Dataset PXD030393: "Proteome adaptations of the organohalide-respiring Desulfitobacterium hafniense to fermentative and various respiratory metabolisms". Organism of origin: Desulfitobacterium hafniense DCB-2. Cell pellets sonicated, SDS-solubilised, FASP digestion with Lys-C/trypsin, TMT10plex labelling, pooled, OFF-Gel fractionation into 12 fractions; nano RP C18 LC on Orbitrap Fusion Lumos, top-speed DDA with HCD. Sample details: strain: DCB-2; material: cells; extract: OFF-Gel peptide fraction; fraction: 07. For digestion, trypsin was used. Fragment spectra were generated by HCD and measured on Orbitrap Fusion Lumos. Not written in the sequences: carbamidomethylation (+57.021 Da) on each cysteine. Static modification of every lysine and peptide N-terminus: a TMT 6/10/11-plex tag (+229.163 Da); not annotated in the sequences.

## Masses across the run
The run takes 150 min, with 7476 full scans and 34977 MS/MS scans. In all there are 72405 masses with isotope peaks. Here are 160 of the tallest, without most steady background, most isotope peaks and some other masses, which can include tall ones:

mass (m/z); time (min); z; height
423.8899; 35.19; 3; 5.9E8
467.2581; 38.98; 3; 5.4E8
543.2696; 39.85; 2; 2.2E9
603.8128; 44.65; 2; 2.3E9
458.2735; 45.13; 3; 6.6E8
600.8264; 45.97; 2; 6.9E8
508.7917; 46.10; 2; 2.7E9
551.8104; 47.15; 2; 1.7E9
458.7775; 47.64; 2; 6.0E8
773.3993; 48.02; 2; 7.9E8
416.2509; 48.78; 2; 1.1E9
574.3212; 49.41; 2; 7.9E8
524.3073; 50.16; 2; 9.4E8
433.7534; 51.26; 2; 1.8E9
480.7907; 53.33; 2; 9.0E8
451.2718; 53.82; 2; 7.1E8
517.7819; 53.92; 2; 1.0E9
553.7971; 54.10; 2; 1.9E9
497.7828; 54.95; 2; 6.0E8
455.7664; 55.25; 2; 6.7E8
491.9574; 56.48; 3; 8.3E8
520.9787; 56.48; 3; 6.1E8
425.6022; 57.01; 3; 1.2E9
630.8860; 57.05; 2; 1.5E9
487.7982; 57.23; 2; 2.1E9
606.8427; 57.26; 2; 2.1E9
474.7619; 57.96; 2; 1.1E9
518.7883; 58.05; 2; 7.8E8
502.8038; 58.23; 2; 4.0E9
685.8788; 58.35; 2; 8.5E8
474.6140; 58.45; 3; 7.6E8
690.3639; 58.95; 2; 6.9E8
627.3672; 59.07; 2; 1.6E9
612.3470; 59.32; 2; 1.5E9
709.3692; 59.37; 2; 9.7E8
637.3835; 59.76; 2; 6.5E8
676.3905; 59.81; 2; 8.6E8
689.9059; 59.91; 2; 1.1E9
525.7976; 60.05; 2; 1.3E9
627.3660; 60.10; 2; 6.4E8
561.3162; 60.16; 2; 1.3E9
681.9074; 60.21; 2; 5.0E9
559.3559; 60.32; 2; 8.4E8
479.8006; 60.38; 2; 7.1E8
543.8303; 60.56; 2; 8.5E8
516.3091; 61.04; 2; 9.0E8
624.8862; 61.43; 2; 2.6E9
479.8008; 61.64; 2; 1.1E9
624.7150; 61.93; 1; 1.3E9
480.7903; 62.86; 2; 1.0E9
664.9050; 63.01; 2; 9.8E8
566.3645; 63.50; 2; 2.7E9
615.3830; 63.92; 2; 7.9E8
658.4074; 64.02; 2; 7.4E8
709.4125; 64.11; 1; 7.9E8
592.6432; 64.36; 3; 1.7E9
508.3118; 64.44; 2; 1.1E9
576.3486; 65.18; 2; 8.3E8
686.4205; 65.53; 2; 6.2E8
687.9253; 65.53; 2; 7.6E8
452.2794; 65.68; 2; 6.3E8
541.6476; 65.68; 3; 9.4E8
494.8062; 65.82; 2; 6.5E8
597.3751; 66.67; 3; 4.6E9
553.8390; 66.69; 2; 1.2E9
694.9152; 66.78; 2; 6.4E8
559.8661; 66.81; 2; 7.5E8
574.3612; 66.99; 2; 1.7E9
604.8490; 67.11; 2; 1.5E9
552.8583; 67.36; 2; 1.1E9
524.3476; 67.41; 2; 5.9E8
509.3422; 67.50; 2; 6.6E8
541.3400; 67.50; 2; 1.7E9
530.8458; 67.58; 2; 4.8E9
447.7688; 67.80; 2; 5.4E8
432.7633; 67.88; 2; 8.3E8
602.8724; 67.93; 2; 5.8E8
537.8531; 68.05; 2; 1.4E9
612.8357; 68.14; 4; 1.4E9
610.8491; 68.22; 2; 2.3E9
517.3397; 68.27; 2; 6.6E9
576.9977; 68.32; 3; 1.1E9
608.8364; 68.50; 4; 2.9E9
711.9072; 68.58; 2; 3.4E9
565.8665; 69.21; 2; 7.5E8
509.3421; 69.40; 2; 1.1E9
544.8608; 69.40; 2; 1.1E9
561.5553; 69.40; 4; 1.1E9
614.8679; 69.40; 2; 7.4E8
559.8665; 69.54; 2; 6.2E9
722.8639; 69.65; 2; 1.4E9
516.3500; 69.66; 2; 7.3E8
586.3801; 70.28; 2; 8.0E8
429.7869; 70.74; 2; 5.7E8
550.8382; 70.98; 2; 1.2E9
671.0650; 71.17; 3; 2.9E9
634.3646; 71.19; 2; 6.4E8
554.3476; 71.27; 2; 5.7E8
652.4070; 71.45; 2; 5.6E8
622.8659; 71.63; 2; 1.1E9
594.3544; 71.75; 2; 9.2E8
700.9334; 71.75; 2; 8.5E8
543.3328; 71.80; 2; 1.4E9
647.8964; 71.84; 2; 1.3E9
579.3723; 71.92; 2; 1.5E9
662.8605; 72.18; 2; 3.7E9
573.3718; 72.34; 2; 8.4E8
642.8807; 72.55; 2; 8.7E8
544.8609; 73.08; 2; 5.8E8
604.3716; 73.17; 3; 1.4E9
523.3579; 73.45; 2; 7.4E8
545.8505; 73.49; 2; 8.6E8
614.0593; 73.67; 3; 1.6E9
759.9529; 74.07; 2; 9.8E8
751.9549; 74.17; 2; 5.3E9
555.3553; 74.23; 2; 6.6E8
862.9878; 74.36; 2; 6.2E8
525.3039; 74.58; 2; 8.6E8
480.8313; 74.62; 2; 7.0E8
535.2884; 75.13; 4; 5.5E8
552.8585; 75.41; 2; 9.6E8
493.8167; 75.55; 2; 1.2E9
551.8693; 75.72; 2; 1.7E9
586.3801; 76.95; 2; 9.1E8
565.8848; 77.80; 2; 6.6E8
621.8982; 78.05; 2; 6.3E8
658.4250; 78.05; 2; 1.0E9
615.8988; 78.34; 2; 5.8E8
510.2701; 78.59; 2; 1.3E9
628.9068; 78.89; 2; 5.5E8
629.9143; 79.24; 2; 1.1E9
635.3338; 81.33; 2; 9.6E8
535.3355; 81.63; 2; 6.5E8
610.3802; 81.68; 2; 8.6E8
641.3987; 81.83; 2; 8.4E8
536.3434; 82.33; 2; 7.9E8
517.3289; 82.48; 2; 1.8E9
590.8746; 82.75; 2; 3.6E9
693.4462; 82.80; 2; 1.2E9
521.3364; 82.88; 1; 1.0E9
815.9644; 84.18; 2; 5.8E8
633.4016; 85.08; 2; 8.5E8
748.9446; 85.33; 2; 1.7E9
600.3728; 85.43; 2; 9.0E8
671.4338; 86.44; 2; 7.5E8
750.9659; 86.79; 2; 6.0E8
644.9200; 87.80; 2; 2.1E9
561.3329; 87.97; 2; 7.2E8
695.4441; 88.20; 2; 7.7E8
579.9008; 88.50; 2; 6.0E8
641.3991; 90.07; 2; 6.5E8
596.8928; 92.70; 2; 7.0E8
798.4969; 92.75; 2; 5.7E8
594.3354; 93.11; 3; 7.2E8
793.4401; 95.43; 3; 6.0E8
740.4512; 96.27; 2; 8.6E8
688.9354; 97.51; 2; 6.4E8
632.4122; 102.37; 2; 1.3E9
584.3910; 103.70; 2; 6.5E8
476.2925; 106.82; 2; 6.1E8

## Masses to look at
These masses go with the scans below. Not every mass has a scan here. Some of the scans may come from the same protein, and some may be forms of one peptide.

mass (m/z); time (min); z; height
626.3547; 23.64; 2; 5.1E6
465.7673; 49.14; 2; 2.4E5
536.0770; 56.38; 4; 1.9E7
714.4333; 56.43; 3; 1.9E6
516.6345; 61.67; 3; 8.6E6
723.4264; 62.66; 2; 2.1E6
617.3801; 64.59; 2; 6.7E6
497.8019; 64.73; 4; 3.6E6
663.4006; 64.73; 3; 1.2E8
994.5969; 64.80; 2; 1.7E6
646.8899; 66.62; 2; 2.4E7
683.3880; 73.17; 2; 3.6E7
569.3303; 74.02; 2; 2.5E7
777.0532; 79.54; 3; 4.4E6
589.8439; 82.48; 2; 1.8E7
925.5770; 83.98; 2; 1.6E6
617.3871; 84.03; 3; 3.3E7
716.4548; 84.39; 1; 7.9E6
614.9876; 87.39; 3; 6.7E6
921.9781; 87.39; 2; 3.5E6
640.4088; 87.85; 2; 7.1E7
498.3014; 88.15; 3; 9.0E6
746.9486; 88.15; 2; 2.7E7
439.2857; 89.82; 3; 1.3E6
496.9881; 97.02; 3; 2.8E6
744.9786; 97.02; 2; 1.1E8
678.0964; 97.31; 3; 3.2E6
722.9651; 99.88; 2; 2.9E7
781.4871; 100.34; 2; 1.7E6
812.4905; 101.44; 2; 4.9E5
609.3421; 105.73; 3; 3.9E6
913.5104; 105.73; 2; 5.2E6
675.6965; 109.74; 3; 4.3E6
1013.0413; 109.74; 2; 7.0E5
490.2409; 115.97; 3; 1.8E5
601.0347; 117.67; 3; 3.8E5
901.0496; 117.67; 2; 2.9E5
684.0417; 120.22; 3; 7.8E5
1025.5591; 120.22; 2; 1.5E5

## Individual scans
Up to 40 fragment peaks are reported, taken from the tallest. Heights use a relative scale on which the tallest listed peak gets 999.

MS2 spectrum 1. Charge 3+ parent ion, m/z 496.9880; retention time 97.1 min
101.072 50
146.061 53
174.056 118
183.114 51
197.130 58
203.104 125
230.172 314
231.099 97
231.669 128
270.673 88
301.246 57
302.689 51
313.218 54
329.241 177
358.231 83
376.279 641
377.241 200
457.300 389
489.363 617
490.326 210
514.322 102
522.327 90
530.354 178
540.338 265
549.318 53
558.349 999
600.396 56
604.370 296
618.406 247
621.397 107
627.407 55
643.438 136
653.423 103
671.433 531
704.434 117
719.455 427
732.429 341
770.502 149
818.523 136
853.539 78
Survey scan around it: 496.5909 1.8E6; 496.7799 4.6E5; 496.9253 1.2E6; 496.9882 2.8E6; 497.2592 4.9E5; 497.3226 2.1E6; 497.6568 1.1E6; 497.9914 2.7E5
Sequence: VQTIVTELK 99%
Fragment assignments: [(376.279, "y1"), (489.363, "y2"), (618.406, "y3"), (719.455, "y4"), (818.523, "y5"), (329.241, "b1"), (457.300, "b2"), (558.349, "b3"), (671.433, "b4"), (770.502, "b5"), (600.396, "y3-H2O"), (540.338, "b3-H2O"), (653.423, "b4-H2O"), (853.539, "b6-H2O"), (301.246, "a1"), (530.354, "a3"), (643.438, "a4"), (203.104, "int TE-CO"), (231.099, "int TE"), (101.072, "imm(Q)"), (230.172, "intact tag")]

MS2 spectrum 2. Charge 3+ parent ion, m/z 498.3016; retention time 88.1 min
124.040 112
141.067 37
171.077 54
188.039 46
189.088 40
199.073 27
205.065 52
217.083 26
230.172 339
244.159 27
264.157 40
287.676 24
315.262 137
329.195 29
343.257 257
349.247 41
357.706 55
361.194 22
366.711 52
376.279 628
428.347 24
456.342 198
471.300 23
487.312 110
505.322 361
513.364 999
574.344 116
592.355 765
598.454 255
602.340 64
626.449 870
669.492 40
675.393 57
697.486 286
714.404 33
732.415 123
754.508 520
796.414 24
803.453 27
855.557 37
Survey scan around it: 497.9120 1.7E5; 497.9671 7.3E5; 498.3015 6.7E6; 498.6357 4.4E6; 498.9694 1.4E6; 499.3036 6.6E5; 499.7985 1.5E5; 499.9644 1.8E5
Sequence: ILGLAGM(ox)SEK 99%
Fragment assignments: [(376.279, "y1"), (505.322, "y2"), (592.355, "y3"), (796.414, "y5"), (343.257, "b1"), (456.342, "b2"), (513.364, "b3"), (626.449, "b4"), (697.486, "b5"), (754.508, "b6"), (487.312, "y2-H2O"), (244.159, "y2-H2O++"), (574.344, "y3-H2O"), (287.676, "y3-H2O++"), (675.393, "y4-CH4SO"), (361.194, "y4-H2O++"), (732.415, "y5-CH4SO"), (803.453, "y6-CH4SO"), (315.262, "a1"), (428.347, "a2"), (598.454, "a4"), (669.492, "a5"), (189.088, "int SE-CO"), (199.073, "int SE-H2O"), (205.065, "int GM(ox)"), (217.083, "int SE"), (230.172, "intact tag")]

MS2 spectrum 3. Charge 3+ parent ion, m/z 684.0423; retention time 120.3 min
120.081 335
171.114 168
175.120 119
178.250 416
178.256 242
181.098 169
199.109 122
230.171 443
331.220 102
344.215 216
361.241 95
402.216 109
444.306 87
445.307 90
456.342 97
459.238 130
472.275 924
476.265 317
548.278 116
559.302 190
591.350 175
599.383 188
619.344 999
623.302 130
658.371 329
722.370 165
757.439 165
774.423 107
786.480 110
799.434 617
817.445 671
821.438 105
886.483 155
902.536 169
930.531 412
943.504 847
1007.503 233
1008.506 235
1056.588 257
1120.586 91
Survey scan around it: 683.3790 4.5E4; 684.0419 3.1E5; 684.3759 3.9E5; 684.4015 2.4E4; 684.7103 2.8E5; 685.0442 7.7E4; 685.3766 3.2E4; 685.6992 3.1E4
Sequence: NQFPTLLGEVVM(ox)GPFR 99%
Fragment assignments: [(175.120, "y1"), (476.265, "y4"), (623.302, "y5"), (722.370, "y6"), (821.438, "y7"), (1007.503, "y9"), (1120.586, "y10"), (344.215, "b1"), (472.275, "b2"), (619.344, "b3"), (817.445, "b5"), (930.531, "b6"), (402.216, "y3-NH3"), (459.238, "y4-NH3"), (559.302, "y5-CH4SO"), (658.371, "y6-CH4SO"), (757.439, "y7-CH4SO"), (886.483, "y8-CH4SO"), (943.504, "y9-CH4SO"), (1056.588, "y10-CH4SO"), (799.434, "b5-H2O"), (591.350, "a3"), (902.536, "a6"), (171.114, "int LG"), (181.098, "int PT-H2O"), (199.109, "int PT"), (120.081, "imm(F)"), (230.171, "intact tag"), (1008.506, "y9 isotope")]

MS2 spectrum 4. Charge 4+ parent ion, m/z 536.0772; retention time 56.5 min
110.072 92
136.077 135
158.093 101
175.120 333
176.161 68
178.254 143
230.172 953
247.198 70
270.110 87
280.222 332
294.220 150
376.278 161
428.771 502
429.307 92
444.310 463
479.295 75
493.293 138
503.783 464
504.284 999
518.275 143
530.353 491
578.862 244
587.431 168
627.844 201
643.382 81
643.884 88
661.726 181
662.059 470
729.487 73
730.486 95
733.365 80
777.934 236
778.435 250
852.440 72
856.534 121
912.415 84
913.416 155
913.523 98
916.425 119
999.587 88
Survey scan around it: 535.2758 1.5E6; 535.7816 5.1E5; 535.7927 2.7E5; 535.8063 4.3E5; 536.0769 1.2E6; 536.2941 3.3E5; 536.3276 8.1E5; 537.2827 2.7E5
Sequence: KPGDEPGDKPGK 99%
Fragment assignments: [(376.278, "y1"), (530.353, "y3"), (444.310, "y4++"), (578.862, "y7++"), (643.382, "y8++"), (777.934, "y11++"), (587.431, "b1"), (294.220, "b1++"), (856.534, "b4"), (428.771, "b4++"), (493.293, "b5++"), (627.844, "b8++"), (270.110, "int PGD"), (230.172, "intact tag"), (643.884, "y8++ isotope"), (778.435, "y11++ isotope")]

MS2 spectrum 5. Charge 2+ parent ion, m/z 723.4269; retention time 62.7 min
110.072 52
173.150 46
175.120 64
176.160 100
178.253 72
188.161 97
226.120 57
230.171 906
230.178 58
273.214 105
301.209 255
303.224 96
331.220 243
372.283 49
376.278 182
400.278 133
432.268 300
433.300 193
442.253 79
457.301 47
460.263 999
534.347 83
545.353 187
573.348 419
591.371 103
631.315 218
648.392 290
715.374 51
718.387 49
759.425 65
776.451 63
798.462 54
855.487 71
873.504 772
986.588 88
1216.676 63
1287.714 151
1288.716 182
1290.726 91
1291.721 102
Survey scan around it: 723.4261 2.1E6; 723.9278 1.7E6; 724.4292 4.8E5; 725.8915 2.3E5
Sequence: TELPQGGTGK 99%
Fragment assignments: [(376.278, "y1"), (433.300, "y2"), (534.347, "y3"), (591.371, "y4"), (648.392, "y5"), (776.451, "y6"), (873.504, "y7"), (986.588, "y8"), (331.220, "b1"), (460.263, "b2"), (573.348, "b3"), (798.462, "b5"), (855.487, "b6"), (759.425, "y6-NH3"), (442.253, "b2-H2O"), (303.224, "a1"), (432.268, "a2"), (545.353, "a3"), (226.120, "int PQ"), (230.171, "intact tag")]

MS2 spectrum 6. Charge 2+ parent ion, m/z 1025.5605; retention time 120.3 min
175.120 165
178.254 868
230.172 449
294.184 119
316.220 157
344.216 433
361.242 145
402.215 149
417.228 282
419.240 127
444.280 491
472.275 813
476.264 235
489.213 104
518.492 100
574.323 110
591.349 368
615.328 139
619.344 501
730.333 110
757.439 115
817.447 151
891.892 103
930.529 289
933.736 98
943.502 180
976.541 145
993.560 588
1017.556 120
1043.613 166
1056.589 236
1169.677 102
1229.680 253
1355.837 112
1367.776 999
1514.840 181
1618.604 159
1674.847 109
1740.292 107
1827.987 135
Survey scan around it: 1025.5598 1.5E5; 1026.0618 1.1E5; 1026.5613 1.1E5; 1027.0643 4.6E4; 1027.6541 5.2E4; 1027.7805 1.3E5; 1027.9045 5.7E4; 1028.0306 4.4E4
The same neutral mass as scan 3, in a different charge state and at about the same time. Shared peaks include that scan's b1, b2, b3, b5, b6, y1 and y4.
Sequence: NQFPTLLGEVVM(ox)GPFR 99%
Fragment assignments: [(175.120, "y1"), (419.240, "y3"), (476.264, "y4"), (344.216, "b1"), (472.275, "b2"), (619.344, "b3"), (817.447, "b5"), (930.529, "b6"), (1043.613, "b7"), (1229.680, "b9"), (402.215, "y3-NH3"), (757.439, "y7-CH4SO"), (943.502, "y9-CH4SO"), (1056.589, "y10-CH4SO"), (1169.677, "y11-CH4SO"), (1367.776, "y13-CH4SO"), (1514.840, "y14-CH4SO"), (316.220, "a1"), (444.280, "a2"), (591.349, "a3"), (993.560, "prec-CH4SO++"), (230.172, "intact tag")]

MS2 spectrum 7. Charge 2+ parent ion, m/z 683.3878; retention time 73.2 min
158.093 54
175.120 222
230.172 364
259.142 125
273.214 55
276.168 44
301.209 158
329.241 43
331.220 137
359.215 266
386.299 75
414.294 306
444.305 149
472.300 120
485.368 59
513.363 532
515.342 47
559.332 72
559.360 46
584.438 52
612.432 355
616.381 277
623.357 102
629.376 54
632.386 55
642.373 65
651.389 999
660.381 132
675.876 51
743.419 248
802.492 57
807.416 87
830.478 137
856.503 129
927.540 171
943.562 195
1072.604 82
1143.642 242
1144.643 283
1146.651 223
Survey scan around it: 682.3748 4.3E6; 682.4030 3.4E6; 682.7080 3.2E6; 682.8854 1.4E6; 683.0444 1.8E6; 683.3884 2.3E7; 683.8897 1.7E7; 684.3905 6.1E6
Sequence: EISTM(ox)IAVTR 99%
Fragment assignments: [(175.120, "y1"), (276.168, "y2"), (559.360, "y5"), (359.215, "b1"), (472.300, "b2"), (559.332, "b3"), (660.381, "b4"), (807.416, "b5"), (158.093, "y1-NH3"), (259.142, "y2-NH3"), (830.478, "y8-CH4SO"), (943.562, "y9-CH4SO"), (642.373, "b4-H2O"), (743.419, "b5-CH4SO"), (856.503, "b6-CH4SO"), (927.540, "b7-CH4SO"), (1072.604, "b8-H2O"), (331.220, "a1"), (444.305, "a2"), (632.386, "a4"), (651.389, "prec-CH4SO++"), (230.172, "intact tag")]

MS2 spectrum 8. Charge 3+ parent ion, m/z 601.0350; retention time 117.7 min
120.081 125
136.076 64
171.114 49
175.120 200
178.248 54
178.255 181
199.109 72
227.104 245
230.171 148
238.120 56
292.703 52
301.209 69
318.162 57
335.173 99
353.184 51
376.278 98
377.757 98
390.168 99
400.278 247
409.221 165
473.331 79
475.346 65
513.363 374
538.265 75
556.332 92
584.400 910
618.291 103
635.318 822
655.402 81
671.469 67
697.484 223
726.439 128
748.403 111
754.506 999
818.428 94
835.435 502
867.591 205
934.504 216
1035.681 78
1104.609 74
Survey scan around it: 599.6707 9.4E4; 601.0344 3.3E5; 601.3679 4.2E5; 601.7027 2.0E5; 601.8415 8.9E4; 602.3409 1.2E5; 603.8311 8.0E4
Sequence: AVIAIGLVSIPEYAR 99%
Fragment assignments: [(175.120, "y1"), (409.221, "y3"), (538.265, "y4"), (635.318, "y5"), (318.162, "y5++"), (748.403, "y6"), (835.435, "y7"), (934.504, "y8"), (1104.609, "y10"), (301.209, "b1"), (400.278, "b2"), (513.363, "b3"), (584.400, "b4"), (697.484, "b5"), (754.506, "b6"), (867.591, "b7"), (618.291, "y5-NH3"), (1035.681, "b9-H2O"), (171.114, "int IG"), (199.109, "int PE-CO"), (227.104, "int PE"), (390.168, "int PEY"), (136.076, "imm(Y)"), (230.171, "intact tag")]

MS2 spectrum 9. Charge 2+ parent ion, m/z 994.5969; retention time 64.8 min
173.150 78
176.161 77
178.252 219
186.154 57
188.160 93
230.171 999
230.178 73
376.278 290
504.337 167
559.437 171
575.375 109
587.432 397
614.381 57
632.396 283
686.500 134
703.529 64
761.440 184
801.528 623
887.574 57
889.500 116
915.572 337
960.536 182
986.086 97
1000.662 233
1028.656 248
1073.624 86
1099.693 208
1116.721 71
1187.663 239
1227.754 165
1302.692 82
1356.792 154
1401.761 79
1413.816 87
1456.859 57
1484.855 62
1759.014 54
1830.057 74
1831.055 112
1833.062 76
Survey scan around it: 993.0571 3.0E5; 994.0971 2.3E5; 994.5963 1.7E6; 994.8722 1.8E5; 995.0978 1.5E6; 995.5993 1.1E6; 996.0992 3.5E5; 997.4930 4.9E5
Sequence: KVDNLAQEGAQK 99%
Fragment assignments: [(376.278, "y1"), (504.337, "y2"), (575.375, "y3"), (632.396, "y4"), (761.440, "y5"), (889.500, "y6"), (960.536, "y7"), (1073.624, "y8"), (1187.663, "y9"), (1302.692, "y10"), (1401.761, "y11"), (587.432, "b1"), (686.500, "b2"), (801.528, "b3"), (915.572, "b4"), (1028.656, "b5"), (1099.693, "b6"), (1227.754, "b7"), (614.381, "b7++"), (1356.792, "b8"), (1413.816, "b9"), (1484.855, "b10"), (559.437, "a1"), (887.574, "a4"), (1000.662, "a5"), (1456.859, "a10"), (986.086, "prec-NH3++"), (230.171, "intact tag")]

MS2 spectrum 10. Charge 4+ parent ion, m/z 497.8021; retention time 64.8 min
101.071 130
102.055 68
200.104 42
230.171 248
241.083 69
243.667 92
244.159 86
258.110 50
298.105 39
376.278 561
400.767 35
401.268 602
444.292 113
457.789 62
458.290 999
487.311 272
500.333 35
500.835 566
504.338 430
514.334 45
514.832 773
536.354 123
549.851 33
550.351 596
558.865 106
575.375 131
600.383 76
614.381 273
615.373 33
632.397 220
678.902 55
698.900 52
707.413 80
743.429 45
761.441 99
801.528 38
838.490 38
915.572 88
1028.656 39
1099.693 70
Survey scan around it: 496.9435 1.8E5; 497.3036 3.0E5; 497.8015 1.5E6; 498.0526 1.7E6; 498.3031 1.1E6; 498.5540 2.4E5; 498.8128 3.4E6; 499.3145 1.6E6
The same neutral mass as scan 9, at another charge and at about the same time. Shared peaks include scan 9's b5, b6, b7++, y1, y2, y3, y4 and y5.
Sequence: KVDNLAQEGAQK 99%
Fragment assignments: [(376.278, "y1"), (504.338, "y2"), (575.375, "y3"), (632.397, "y4"), (761.441, "y5"), (801.528, "b3"), (401.268, "b3++"), (915.572, "b4"), (458.290, "b4++"), (1028.656, "b5"), (514.832, "b5++"), (1099.693, "b6"), (550.351, "b6++"), (614.381, "b7++"), (678.902, "b8++"), (707.413, "b9++"), (487.311, "y2-NH3"), (244.159, "y2-NH3++"), (615.373, "y4-NH3"), (743.429, "y5-H2O"), (698.900, "b9-NH3++"), (200.104, "int AQ"), (258.110, "int QE"), (101.071, "imm(Q)"), (102.055, "imm(E)"), (230.171, "intact tag")]

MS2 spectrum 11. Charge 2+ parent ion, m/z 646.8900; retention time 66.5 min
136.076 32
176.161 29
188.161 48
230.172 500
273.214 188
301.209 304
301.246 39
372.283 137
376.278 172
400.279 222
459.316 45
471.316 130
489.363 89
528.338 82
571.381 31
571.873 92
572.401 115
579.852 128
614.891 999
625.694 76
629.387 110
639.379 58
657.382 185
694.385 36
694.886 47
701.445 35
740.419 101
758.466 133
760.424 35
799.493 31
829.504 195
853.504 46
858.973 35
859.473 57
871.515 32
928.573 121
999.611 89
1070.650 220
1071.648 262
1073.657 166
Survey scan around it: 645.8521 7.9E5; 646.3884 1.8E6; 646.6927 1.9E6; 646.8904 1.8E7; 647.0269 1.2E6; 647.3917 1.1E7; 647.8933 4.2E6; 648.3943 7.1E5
Sequence: AVAGEM(ox)LK 99%
Fragment assignments: [(376.278, "y1"), (489.363, "y2"), (301.209, "b1"), (400.279, "b2"), (471.316, "b3"), (528.338, "b4"), (657.382, "b5"), (572.401, "y3-CH4SO"), (701.445, "y4-CH4SO"), (758.466, "y5-CH4SO"), (829.504, "y6-CH4SO"), (928.573, "y7-CH4SO"), (740.419, "b6-CH4SO"), (853.504, "b7-CH4SO"), (273.214, "a1"), (372.283, "a2"), (629.387, "a5"), (614.891, "prec-CH4SO++"), (230.172, "intact tag")]

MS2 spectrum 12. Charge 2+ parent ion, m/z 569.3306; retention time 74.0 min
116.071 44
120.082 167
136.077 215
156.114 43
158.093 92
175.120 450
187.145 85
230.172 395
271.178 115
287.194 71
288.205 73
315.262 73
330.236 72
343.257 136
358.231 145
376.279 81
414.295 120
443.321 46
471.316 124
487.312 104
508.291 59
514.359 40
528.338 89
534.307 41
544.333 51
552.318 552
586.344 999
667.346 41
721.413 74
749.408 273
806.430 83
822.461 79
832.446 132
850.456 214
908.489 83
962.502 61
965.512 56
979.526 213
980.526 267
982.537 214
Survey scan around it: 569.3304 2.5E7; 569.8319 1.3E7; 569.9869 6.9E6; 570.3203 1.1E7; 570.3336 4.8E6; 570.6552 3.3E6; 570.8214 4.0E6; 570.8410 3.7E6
Sequence: GALDYTIR 99%
Fragment assignments: [(175.120, "y1"), (288.205, "y2"), (552.318, "y4"), (667.346, "y5"), (287.194, "b1"), (358.231, "b2"), (471.316, "b3"), (586.344, "b4"), (749.408, "b5"), (850.456, "b6"), (158.093, "y1-NH3"), (271.178, "y2-NH3"), (534.307, "y4-H2O"), (832.446, "b6-H2O"), (330.236, "a2"), (443.321, "a3"), (721.413, "a5"), (822.461, "a6"), (136.077, "imm(Y)"), (230.172, "intact tag")]

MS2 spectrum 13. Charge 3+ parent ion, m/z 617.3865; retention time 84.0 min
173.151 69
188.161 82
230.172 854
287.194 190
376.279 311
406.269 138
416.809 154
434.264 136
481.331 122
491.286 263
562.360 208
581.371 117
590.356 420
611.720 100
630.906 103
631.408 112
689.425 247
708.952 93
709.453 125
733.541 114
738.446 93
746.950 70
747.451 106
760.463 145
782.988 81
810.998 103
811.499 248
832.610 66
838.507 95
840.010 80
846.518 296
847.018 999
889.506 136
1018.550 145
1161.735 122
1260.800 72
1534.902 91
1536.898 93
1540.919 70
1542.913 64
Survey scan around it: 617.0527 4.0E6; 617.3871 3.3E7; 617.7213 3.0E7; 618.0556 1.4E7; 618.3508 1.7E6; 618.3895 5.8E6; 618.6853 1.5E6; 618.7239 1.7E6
Sequence: GFGVVAEEVKK 99%
Fragment assignments: [(376.279, "y1"), (733.541, "y2"), (832.610, "y3"), (416.809, "y3++"), (481.331, "y4++"), (1161.735, "y6"), (581.371, "y6++"), (1260.800, "y7"), (630.906, "y7++"), (708.952, "y9++"), (287.194, "b1"), (434.264, "b2"), (491.286, "b3"), (590.356, "b4"), (689.425, "b5"), (760.463, "b6"), (889.506, "b7"), (1018.550, "b8"), (406.269, "a2"), (562.360, "a4"), (230.172, "intact tag"), (631.408, "y7++ isotope"), (709.453, "y9++ isotope")]

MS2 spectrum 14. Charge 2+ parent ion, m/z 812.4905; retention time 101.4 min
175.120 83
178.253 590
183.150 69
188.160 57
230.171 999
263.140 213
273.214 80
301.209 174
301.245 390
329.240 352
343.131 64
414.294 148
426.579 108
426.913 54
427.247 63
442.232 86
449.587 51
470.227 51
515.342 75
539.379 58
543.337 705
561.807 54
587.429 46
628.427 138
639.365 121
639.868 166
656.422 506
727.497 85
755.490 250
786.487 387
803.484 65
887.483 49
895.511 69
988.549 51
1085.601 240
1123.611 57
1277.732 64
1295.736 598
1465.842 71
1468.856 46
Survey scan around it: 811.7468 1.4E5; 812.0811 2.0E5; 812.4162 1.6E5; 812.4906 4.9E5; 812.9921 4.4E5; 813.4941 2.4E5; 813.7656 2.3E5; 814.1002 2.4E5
Sequence: VPLPSDGILLSQR 99%
Fragment assignments: [(175.120, "y1"), (786.487, "y7"), (988.549, "y9"), (1085.601, "y10"), (1295.736, "y12"), (329.240, "b1"), (539.379, "b3"), (895.511, "b7"), (1277.732, "y12-H2O"), (639.365, "y12-H2O++"), (301.245, "a1"), (803.484, "prec-H2O++"), (470.227, "int PSDGI"), (230.171, "intact tag"), (639.868, "y12-H2O++ isotope")]

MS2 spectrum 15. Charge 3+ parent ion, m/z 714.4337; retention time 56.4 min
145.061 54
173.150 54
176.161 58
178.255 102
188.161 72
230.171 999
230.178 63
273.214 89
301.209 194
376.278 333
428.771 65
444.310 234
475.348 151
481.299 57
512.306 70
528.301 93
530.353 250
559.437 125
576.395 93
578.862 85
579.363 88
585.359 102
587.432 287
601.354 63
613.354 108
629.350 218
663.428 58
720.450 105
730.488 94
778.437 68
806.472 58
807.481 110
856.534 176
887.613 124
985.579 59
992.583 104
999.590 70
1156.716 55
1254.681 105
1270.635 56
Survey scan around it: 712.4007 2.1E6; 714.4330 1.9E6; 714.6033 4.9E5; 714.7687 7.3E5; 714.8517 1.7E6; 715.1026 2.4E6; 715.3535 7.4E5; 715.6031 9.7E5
The same neutral mass as scan 4, at another charge and at about the same time. Shared peaks include scan 4's b1, b4, b4++, y1, y3, y4++ and y7++.
Sequence: KPGDEPGDKPGK 99%
Fragment assignments: [(376.278, "y1"), (530.353, "y3"), (887.613, "y4"), (444.310, "y4++"), (1156.716, "y7"), (578.862, "y7++"), (587.432, "b1"), (856.534, "b4"), (428.771, "b4++"), (985.579, "b5"), (1254.681, "b8"), (806.472, "b9++"), (559.437, "a1"), (230.171, "intact tag"), (579.363, "y7++ isotope")]

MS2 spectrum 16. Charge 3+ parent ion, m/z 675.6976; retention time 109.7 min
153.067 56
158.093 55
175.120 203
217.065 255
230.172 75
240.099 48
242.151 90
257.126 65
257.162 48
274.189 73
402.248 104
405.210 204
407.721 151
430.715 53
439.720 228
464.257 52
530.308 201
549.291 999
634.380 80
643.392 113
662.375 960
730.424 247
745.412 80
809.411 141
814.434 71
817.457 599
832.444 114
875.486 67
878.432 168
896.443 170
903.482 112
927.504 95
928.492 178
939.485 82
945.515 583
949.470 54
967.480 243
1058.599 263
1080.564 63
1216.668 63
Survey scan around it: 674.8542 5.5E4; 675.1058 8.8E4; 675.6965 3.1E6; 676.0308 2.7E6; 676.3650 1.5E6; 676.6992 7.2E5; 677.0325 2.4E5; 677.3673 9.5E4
Sequence: FGDIM(ox)SAIQSSIQQVR 99%
Fragment assignments: [(175.120, "y1"), (274.189, "y2"), (402.248, "y3"), (530.308, "y4"), (643.392, "y5"), (730.424, "y6"), (817.457, "y7"), (945.515, "y8"), (1058.599, "y9"), (1216.668, "y11"), (549.291, "b3"), (662.375, "b4"), (809.411, "b5"), (896.443, "b6"), (967.480, "b7"), (1080.564, "b8"), (158.093, "y1-NH3"), (257.162, "y2-NH3"), (927.504, "y8-H2O"), (928.492, "y8-NH3"), (464.257, "y8-H2O++"), (745.412, "b5-CH4SO"), (832.444, "b6-CH4SO"), (878.432, "b6-H2O"), (903.482, "b7-CH4SO"), (949.470, "b7-H2O"), (634.380, "a4"), (939.485, "a7"), (242.151, "int IQ"), (257.126, "int QQ"), (230.172, "intact tag")]

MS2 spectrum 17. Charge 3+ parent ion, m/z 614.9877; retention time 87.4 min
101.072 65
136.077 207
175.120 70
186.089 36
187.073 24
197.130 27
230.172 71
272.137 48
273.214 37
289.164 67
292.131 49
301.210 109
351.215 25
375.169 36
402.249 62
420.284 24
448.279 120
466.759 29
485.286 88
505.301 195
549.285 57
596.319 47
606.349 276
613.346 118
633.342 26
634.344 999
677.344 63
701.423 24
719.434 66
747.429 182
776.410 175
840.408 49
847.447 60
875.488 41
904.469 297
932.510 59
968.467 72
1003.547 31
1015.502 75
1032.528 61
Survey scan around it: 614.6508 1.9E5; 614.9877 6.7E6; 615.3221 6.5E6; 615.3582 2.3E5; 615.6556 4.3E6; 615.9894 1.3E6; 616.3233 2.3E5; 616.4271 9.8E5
Sequence: AFGEIQGAYQM(ox)INR 99%
Fragment assignments: [(175.120, "y1"), (289.164, "y2"), (402.249, "y3"), (549.285, "y4"), (677.344, "y5"), (840.408, "y6"), (968.467, "y8"), (301.210, "b1"), (448.279, "b2"), (505.301, "b3"), (634.344, "b4"), (747.429, "b5"), (875.488, "b6"), (932.510, "b7"), (1003.547, "b8"), (272.137, "y2-NH3"), (485.286, "y4-CH4SO"), (613.346, "y5-CH4SO"), (776.410, "y6-CH4SO"), (847.447, "y7-CH4SO"), (904.469, "y8-CH4SO"), (1032.528, "y9-CH4SO"), (273.214, "a1"), (420.284, "a2"), (606.349, "a4"), (719.434, "a5"), (186.089, "int QG"), (187.073, "int GE"), (292.131, "int YQ"), (375.169, "int M(ox)IN"), (101.072, "imm(Q)"), (136.077, "imm(Y)"), (230.172, "intact tag")]

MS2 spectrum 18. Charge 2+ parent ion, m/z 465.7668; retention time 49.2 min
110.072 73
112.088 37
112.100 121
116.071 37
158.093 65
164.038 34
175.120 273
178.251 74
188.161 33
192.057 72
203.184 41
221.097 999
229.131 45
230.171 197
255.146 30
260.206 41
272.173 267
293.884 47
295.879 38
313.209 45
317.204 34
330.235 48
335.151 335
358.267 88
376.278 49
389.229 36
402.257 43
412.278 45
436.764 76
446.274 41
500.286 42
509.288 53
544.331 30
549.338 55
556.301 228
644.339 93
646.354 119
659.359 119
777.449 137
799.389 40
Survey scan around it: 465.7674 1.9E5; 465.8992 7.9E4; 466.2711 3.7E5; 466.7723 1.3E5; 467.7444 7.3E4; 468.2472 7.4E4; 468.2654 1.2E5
Sequence: GGSLDPR 98%
Fragment assignments: [(175.120, "y1"), (272.173, "y2"), (500.286, "y4"), (644.339, "y6"), (544.331, "b4"), (659.359, "b5"), (158.093, "y1-NH3"), (255.146, "y2-NH3"), (112.088, "imm(R-NH3)"), (230.171, "intact tag")]

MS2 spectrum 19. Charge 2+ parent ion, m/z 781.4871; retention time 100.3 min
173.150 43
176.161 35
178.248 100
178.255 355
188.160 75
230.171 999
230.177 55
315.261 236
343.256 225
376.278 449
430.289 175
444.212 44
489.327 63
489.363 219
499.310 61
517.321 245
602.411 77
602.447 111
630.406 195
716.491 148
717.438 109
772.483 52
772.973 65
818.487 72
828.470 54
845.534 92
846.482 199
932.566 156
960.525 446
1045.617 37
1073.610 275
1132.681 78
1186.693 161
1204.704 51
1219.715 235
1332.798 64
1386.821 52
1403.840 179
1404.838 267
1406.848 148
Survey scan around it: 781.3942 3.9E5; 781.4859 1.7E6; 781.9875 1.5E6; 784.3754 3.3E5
Sequence: LSSLSENLLK 99%
Fragment assignments: [(376.278, "y1"), (489.363, "y2"), (602.447, "y3"), (716.491, "y4"), (845.534, "y5"), (932.566, "y6"), (1132.681, "y8"), (1219.715, "y9"), (343.256, "b1"), (430.289, "b2"), (517.321, "b3"), (630.406, "b4"), (717.438, "b5"), (846.482, "b6"), (960.525, "b7"), (1073.610, "b8"), (1186.693, "b9"), (499.310, "b3-H2O"), (828.470, "b6-H2O"), (315.261, "a1"), (489.327, "a3"), (602.411, "a4"), (818.487, "a6"), (1045.617, "a8"), (772.483, "prec-H2O++"), (772.973, "prec-NH3++"), (444.212, "int LSEN"), (230.171, "intact tag")]

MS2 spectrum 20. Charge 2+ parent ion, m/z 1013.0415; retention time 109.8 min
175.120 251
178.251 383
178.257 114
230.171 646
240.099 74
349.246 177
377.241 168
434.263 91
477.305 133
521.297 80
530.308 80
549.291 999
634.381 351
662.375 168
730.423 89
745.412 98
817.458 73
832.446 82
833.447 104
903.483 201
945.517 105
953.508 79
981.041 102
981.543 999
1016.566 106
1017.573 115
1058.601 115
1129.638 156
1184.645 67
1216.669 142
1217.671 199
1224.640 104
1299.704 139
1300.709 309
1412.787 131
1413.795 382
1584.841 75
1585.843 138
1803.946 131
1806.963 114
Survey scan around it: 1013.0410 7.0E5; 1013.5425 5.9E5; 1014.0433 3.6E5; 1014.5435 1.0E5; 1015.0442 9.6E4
Same neutral mass as scan 16, at another charge and at about the same time. Recurring here: scan 16's b4, y1, y4, y6, y7, y8, y9 and y11.
Sequence: FGDIM(ox)SAIQSSIQQVR 99%
Fragment assignments: [(175.120, "y1"), (530.308, "y4"), (730.423, "y6"), (817.458, "y7"), (945.517, "y8"), (1058.601, "y9"), (1129.638, "y10"), (1216.669, "y11"), (377.241, "b1"), (434.263, "b2"), (549.291, "b3"), (662.375, "b4"), (1299.704, "y12-CH4SO"), (1412.787, "y13-CH4SO"), (1584.841, "y15-CH4SO"), (745.412, "b5-CH4SO"), (832.446, "b6-CH4SO"), (903.483, "b7-CH4SO"), (1016.566, "b8-CH4SO"), (349.246, "a1"), (521.297, "a3"), (634.381, "a4"), (981.041, "prec-CH4SO++"), (230.171, "intact tag"), (1017.573, "b8-CH4SO isotope"), (1217.671, "y11 isotope"), (1585.843, "y15-CH4SO isotope")]

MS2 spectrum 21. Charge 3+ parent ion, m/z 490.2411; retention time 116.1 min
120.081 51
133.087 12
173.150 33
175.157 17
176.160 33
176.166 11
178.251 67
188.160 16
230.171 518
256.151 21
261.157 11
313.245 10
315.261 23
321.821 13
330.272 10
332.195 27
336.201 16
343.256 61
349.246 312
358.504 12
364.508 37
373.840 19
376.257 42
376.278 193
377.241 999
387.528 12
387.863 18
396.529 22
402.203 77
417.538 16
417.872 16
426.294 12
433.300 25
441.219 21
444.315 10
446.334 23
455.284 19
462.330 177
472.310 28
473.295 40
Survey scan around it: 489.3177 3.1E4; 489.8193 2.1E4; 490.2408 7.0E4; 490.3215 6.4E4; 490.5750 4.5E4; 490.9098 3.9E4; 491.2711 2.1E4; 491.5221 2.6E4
Sequence: unassigned

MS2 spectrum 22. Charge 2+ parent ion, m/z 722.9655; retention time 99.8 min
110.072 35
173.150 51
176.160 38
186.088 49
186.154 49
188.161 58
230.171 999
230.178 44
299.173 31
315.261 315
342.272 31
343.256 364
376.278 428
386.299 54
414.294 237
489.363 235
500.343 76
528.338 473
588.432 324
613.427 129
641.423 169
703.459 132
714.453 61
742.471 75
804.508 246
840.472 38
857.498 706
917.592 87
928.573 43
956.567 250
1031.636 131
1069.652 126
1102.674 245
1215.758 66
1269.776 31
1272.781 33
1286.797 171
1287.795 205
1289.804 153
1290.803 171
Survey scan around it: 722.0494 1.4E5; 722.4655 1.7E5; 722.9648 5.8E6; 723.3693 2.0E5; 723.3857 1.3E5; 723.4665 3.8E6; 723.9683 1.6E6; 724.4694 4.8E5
Sequence: IANITDVIK 99%
Fragment assignments: [(376.278, "y1"), (489.363, "y2"), (588.432, "y3"), (703.459, "y4"), (804.508, "y5"), (917.592, "y6"), (1031.636, "y7"), (1102.674, "y8"), (343.256, "b1"), (414.294, "b2"), (528.338, "b3"), (641.423, "b4"), (742.471, "b5"), (857.498, "b6"), (956.567, "b7"), (1069.652, "b8"), (840.472, "b6-NH3"), (315.261, "a1"), (386.299, "a2"), (500.343, "a3"), (613.427, "a4"), (928.573, "a7"), (714.453, "prec-NH3++"), (186.088, "int AN"), (299.173, "int ANI"), (230.171, "intact tag")]

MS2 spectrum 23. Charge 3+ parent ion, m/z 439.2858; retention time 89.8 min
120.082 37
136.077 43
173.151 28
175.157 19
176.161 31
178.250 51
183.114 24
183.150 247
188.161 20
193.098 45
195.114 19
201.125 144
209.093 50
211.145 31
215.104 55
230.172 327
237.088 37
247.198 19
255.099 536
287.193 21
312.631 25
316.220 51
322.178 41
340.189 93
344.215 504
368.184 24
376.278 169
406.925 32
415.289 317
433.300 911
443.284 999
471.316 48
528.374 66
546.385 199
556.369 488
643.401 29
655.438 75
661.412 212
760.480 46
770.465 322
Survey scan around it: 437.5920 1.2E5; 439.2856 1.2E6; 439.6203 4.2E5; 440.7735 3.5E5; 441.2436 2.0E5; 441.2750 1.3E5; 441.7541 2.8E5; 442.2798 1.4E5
Sequence: NVIVDLGK 99%
Fragment assignments: [(376.278, "y1"), (433.300, "y2"), (546.385, "y3"), (661.412, "y4"), (760.480, "y5"), (344.215, "b1"), (443.284, "b2"), (556.369, "b3"), (655.438, "b4"), (770.465, "b5"), (643.401, "y4-H2O"), (316.220, "a1"), (415.289, "a2"), (528.374, "a3"), (215.104, "int VD"), (230.172, "intact tag")]

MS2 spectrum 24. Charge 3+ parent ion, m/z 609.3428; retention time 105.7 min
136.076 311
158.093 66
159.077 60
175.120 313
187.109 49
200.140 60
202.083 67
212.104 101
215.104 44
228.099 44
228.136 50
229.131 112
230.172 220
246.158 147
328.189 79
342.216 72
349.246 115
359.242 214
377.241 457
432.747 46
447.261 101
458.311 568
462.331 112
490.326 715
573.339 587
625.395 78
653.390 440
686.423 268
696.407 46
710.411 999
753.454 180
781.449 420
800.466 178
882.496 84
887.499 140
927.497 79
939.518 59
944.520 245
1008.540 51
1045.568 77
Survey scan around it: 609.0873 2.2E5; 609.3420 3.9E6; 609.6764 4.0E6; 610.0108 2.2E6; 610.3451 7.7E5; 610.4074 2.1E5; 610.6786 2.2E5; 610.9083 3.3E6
Sequence: FLYGATGSNLDVLAR 99%
Fragment assignments: [(175.120, "y1"), (246.158, "y2"), (359.242, "y3"), (458.311, "y4"), (573.339, "y5"), (686.423, "y6"), (800.466, "y7"), (887.499, "y8"), (944.520, "y9"), (1045.568, "y10"), (377.241, "b1"), (490.326, "b2"), (653.390, "b3"), (710.411, "b4"), (781.449, "b5"), (882.496, "b6"), (939.518, "b7"), (158.093, "y1-NH3"), (229.131, "y2-NH3"), (342.216, "y3-NH3"), (927.497, "y9-NH3"), (1008.540, "b8-H2O"), (349.246, "a1"), (462.331, "a2"), (625.395, "a3"), (753.454, "a5"), (159.077, "int TG"), (187.109, "int DV-CO"), (200.140, "int NL-CO"), (202.083, "int SN"), (215.104, "int DV"), (228.136, "int NL"), (328.189, "int LDV"), (136.076, "imm(Y)"), (230.172, "intact tag")]

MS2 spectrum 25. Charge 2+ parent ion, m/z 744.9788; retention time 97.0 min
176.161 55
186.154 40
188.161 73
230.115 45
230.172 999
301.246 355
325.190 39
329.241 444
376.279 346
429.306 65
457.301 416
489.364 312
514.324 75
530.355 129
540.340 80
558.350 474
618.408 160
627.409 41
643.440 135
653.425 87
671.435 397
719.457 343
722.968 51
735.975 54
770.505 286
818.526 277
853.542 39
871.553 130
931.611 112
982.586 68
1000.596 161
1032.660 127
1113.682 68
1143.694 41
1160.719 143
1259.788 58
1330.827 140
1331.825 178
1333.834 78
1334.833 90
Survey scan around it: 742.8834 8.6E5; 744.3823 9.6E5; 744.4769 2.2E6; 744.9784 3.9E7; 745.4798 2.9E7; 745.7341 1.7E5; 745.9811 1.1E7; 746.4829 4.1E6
The same neutral mass as scan 1, at another charge and at about the same time. The peaks in common include that scan's b3, b4, b5, y1, y2, y3, y4 and y5.
Sequence: VQTIVTELK 99%
Fragment assignments: [(376.279, "y1"), (489.364, "y2"), (618.408, "y3"), (719.457, "y4"), (818.526, "y5"), (931.611, "y6"), (1032.660, "y7"), (1160.719, "y8"), (329.241, "b1"), (457.301, "b2"), (558.350, "b3"), (671.435, "b4"), (770.505, "b5"), (871.553, "b6"), (1000.596, "b7"), (1113.682, "b8"), (1143.694, "y8-NH3"), (540.340, "b3-H2O"), (653.425, "b4-H2O"), (853.542, "b6-H2O"), (982.586, "b7-H2O"), (301.246, "a1"), (429.306, "a2"), (530.355, "a3"), (643.440, "a4"), (735.975, "prec-H2O++"), (230.115, "int QT"), (230.172, "intact tag")]

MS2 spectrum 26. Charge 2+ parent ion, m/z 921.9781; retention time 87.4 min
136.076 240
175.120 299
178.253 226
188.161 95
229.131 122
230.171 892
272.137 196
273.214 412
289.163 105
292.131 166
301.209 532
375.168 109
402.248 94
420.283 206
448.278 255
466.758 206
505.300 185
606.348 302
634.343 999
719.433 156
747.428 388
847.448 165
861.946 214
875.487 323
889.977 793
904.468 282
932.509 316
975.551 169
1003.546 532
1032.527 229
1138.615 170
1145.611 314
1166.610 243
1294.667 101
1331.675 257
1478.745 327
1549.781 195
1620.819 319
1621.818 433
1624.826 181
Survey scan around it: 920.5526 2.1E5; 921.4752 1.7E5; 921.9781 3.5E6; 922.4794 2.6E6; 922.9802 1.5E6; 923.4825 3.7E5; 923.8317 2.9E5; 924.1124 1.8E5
The same neutral mass as scan 17, in a different charge state and at about the same time. The peaks in common include scan 17's b4, b5, b6, b7, b8, y1, y2 and y3.
Sequence: AFGEIQGAYQM(ox)INR 99%
Fragment assignments: [(175.120, "y1"), (289.163, "y2"), (402.248, "y3"), (301.209, "b1"), (448.278, "b2"), (505.300, "b3"), (634.343, "b4"), (747.428, "b5"), (875.487, "b6"), (932.509, "b7"), (1003.546, "b8"), (1166.610, "b9"), (1294.667, "b10"), (272.137, "y2-NH3"), (847.448, "y7-CH4SO"), (904.468, "y8-CH4SO"), (1032.527, "y9-CH4SO"), (1145.611, "y10-CH4SO"), (1331.675, "y12-CH4SO"), (1478.745, "y13-CH4SO"), (273.214, "a1"), (420.283, "a2"), (606.348, "a4"), (719.433, "a5"), (975.551, "a8"), (1138.615, "a9"), (889.977, "prec-CH4SO++"), (292.131, "int YQ"), (136.076, "imm(Y)"), (230.171, "intact tag")]

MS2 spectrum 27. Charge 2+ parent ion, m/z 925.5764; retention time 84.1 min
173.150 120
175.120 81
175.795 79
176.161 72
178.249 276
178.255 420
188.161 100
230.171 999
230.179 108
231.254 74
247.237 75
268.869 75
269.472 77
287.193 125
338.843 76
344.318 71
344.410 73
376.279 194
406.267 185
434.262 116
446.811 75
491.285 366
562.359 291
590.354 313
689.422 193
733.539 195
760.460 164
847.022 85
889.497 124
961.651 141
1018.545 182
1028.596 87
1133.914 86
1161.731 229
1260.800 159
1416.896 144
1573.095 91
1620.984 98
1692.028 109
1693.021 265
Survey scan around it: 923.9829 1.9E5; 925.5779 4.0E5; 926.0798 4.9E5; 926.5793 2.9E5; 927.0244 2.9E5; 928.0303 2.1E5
The same neutral mass as scan 13, at another charge and at about the same time. Recurring here: that scan's b5, b6, b7, b8, y1, y2, y6 and y7.
Sequence: GFGVVAEEVKK 99%
Fragment assignments: [(376.279, "y1"), (733.539, "y2"), (961.651, "y4"), (1161.731, "y6"), (1260.800, "y7"), (1416.896, "y9"), (287.193, "b1"), (434.262, "b2"), (491.285, "b3"), (590.354, "b4"), (689.422, "b5"), (760.460, "b6"), (889.497, "b7"), (1018.545, "b8"), (406.267, "a2"), (562.359, "a4"), (230.171, "intact tag")]

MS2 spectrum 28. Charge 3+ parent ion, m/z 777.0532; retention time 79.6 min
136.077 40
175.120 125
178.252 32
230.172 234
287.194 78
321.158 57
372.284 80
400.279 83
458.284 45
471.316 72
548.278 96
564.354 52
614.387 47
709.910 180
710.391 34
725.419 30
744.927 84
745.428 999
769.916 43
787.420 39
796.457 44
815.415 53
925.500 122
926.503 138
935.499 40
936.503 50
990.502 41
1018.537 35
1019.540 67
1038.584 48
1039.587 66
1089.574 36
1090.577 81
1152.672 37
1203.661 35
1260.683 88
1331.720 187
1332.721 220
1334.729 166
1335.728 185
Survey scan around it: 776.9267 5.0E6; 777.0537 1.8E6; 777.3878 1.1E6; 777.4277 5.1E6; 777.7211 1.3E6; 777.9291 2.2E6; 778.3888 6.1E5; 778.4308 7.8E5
Sequence: SFTHPNAEHWFGTDQLGR 60%
Fragment assignments: [(175.120, "y1"), (548.278, "b8-H2O++"), (230.172, "intact tag")]

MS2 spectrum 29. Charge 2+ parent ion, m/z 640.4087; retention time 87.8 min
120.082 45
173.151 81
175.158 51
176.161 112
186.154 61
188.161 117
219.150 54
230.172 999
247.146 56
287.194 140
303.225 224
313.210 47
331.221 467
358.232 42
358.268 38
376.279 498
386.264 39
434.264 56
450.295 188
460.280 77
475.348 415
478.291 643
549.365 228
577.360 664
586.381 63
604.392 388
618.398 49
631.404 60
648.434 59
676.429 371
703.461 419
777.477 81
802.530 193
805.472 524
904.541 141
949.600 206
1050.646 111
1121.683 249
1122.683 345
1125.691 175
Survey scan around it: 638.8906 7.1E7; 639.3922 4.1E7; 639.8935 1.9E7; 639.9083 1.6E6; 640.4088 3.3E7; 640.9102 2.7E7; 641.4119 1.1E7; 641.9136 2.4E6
Sequence: TFVVEVK 99%
Fragment assignments: [(376.279, "y1"), (475.348, "y2"), (604.392, "y3"), (703.461, "y4"), (802.530, "y5"), (949.600, "y6"), (331.221, "b1"), (478.291, "b2"), (577.360, "b3"), (676.429, "b4"), (805.472, "b5"), (904.541, "b6"), (358.268, "y1-H2O"), (586.381, "y3-H2O"), (460.280, "b2-H2O"), (303.225, "a1"), (450.295, "a2"), (549.365, "a3"), (648.434, "a4"), (777.477, "a5"), (631.404, "prec-H2O++"), (219.150, "int FV-CO"), (247.146, "int FV"), (120.082, "imm(F)"), (230.172, "intact tag")]

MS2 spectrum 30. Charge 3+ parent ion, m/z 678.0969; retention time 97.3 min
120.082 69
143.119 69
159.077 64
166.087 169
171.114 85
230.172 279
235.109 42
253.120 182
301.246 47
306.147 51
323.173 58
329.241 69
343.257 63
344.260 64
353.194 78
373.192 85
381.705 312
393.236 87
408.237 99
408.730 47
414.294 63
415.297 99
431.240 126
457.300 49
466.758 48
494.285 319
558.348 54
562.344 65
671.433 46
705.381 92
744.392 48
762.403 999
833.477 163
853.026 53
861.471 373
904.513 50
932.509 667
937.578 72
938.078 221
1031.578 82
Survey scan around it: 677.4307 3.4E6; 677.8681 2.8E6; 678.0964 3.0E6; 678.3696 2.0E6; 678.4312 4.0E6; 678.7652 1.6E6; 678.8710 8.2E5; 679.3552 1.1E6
Compared with scan 25, the neutral mass is about 543.33 Da heavier. The peaks in common include that scan's b1, b2, b3 and b4.
Sequence: VQTIVTELKGEK 90%
Fragment assignments: [(562.344, "y3"), (329.241, "b1"), (457.300, "b2"), (558.348, "b3"), (671.433, "b4"), (301.246, "a1"), (230.172, "intact tag")]

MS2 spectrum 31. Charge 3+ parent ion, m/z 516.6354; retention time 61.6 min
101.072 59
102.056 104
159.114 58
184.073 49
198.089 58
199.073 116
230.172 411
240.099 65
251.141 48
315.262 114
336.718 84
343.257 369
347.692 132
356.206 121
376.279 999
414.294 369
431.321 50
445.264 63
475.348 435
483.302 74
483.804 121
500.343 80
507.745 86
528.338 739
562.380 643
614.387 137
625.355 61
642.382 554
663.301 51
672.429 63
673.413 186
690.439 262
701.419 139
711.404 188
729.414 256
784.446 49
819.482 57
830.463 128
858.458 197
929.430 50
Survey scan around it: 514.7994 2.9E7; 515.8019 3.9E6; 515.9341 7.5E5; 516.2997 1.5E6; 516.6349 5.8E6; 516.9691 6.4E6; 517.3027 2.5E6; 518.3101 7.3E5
Sequence: LANNSEQSVK 99%
Fragment assignments: [(376.279, "y1"), (475.348, "y2"), (562.380, "y3"), (690.439, "y4"), (819.482, "y5"), (343.257, "b1"), (414.294, "b2"), (528.338, "b3"), (642.382, "b4"), (729.414, "b5"), (858.458, "b6"), (672.429, "y4-H2O"), (673.413, "y4-NH3"), (336.718, "y4-H2O++"), (625.355, "b4-NH3"), (711.404, "b5-H2O"), (315.262, "a1"), (500.343, "a3"), (614.387, "a4"), (701.419, "a5"), (830.463, "a6"), (101.072, "imm(Q)"), (102.056, "imm(E)"), (230.172, "intact tag")]

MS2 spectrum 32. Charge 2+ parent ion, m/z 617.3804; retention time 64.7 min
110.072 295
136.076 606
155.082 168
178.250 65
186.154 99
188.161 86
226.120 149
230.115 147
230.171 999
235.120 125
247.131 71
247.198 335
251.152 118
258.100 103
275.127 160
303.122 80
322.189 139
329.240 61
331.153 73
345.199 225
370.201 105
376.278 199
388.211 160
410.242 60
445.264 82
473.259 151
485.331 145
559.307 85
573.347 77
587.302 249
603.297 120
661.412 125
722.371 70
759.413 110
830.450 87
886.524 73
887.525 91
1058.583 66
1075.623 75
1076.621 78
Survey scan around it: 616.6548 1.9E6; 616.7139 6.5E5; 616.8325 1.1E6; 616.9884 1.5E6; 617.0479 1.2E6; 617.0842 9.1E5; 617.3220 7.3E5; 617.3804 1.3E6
Sequence: no confident match

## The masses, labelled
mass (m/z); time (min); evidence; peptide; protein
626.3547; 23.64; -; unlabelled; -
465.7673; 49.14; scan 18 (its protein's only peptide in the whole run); GGSLDPR; ABC transporter related (B8FPT2) (rests on one peptide)
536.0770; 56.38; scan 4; KPGDEPGDKPGK; Cell envelope-related transcriptional attenuator (B8FTL7)
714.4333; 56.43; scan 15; KPGDEPGDKPGK; Cell envelope-related transcriptional attenuator (B8FTL7)
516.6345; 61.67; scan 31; LANNSEQSVK; Methyl-accepting chemotaxis sensory transducer (B8FVJ6)
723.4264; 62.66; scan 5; TELPQGGTGK; Stage 0 sporulation protein A homolog (B8FP92)
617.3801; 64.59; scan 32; unlabelled; -
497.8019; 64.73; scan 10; KVDNLAQEGAQK; Methyl-accepting chemotaxis sensory transducer (B8FVJ6)
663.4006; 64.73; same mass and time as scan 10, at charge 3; KVDNLAQEGAQK; Methyl-accepting chemotaxis sensory transducer (B8FVJ6)
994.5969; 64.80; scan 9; KVDNLAQEGAQK; Methyl-accepting chemotaxis sensory transducer (B8FVJ6)
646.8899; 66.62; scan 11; AVAGEM(ox)LK; Cell envelope-related transcriptional attenuator (B8FTL7)
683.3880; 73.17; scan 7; EISTM(ox)IAVTR; Methyl-accepting chemotaxis sensory transducer (B8FVJ6)
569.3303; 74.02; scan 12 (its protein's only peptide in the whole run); GALDYTIR; Citrate lyase acyl carrier protein (B8FTX3) (rests on one peptide)
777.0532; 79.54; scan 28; SFTHPNAEHWFGTDQLGR (uncertain); Binding-protein-dependent transport systems inner membrane component (B8G1Z9), if the peptide is right
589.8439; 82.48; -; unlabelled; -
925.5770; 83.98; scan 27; GFGVVAEEVKK; Methyl-accepting chemotaxis sensory transducer (B8FVJ6)
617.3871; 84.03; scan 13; GFGVVAEEVKK; Methyl-accepting chemotaxis sensory transducer (B8FVJ6)
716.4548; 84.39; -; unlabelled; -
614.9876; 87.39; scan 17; AFGEIQGAYQM(ox)INR; Phosphatidylglycerol lysyltransferase C-terminal domain-containing protein (B8FTH7)
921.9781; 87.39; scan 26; AFGEIQGAYQM(ox)INR; Phosphatidylglycerol lysyltransferase C-terminal domain-containing protein (B8FTH7)
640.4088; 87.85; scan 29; TFVVEVK; nusA
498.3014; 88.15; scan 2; ILGLAGM(ox)SEK; Methyl-accepting chemotaxis sensory transducer (B8FVJ6)
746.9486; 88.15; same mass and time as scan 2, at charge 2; ILGLAGM(ox)SEK; Methyl-accepting chemotaxis sensory transducer (B8FVJ6)
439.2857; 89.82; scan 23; NVIVDLGK; nusA
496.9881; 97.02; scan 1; VQTIVTELK; nusA
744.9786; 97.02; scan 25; VQTIVTELK; nusA
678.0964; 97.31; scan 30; VQTIVTELKGEK; nusA
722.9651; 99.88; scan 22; IANITDVIK; Methyl-accepting chemotaxis sensory transducer (B8FVJ6)
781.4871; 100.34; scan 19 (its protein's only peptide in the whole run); LSSLSENLLK; histidine kinase (B8FPX3) (rests on one peptide)
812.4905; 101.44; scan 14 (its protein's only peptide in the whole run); VPLPSDGILLSQR; ABC3 transporter permease protein domain-containing protein (B8FXS3) (rests on one peptide)
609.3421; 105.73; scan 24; FLYGATGSNLDVLAR; Peptidase M24 (B8FWU0)
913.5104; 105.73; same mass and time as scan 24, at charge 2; FLYGATGSNLDVLAR; Peptidase M24 (B8FWU0)
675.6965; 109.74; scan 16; FGDIM(ox)SAIQSSIQQVR; Methyl-accepting chemotaxis sensory transducer (B8FVJ6)
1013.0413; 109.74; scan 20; FGDIM(ox)SAIQSSIQQVR; Methyl-accepting chemotaxis sensory transducer (B8FVJ6)
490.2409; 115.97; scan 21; unlabelled; -
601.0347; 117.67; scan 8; AVIAIGLVSIPEYAR; Binding-protein-dependent transport systems inner membrane component (B8G1Z9)
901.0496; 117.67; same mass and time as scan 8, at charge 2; AVIAIGLVSIPEYAR; Binding-protein-dependent transport systems inner membrane component (B8G1Z9)
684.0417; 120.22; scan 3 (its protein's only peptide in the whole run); NQFPTLLGEVVM(ox)GPFR; Stage 0 sporulation protein A homolog (B8FYH8) (rests on one peptide)
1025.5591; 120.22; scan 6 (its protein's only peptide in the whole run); NQFPTLLGEVVM(ox)GPFR; Stage 0 sporulation protein A homolog (B8FYH8) (rests on one peptide)

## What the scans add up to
- Scans 1, 23, 25, 29 and 30: 4 peptides of Transcription termination/antitermination protein NusA (nusA, B8FR09). These scans cover residues 149-156, 180-186 and 258-269 of its 493 residues.
- Scans 2, 7, 9, 10, 13, 16, 20, 22, 27 and 31: 7 peptides of Methyl-accepting chemotaxis sensory transducer (Dhaf_4393, B8FVJ6). These scans cover residues 225-236, 244-253, 268-276, 302-332 and 363-378 of its 415 residues.
- Scans 4, 11 and 15: 2 peptides of Cell envelope-related transcriptional attenuator (Dhaf_4100, B8FTL7). These scans cover residues 215-222 and 370-381 of its 426 residues.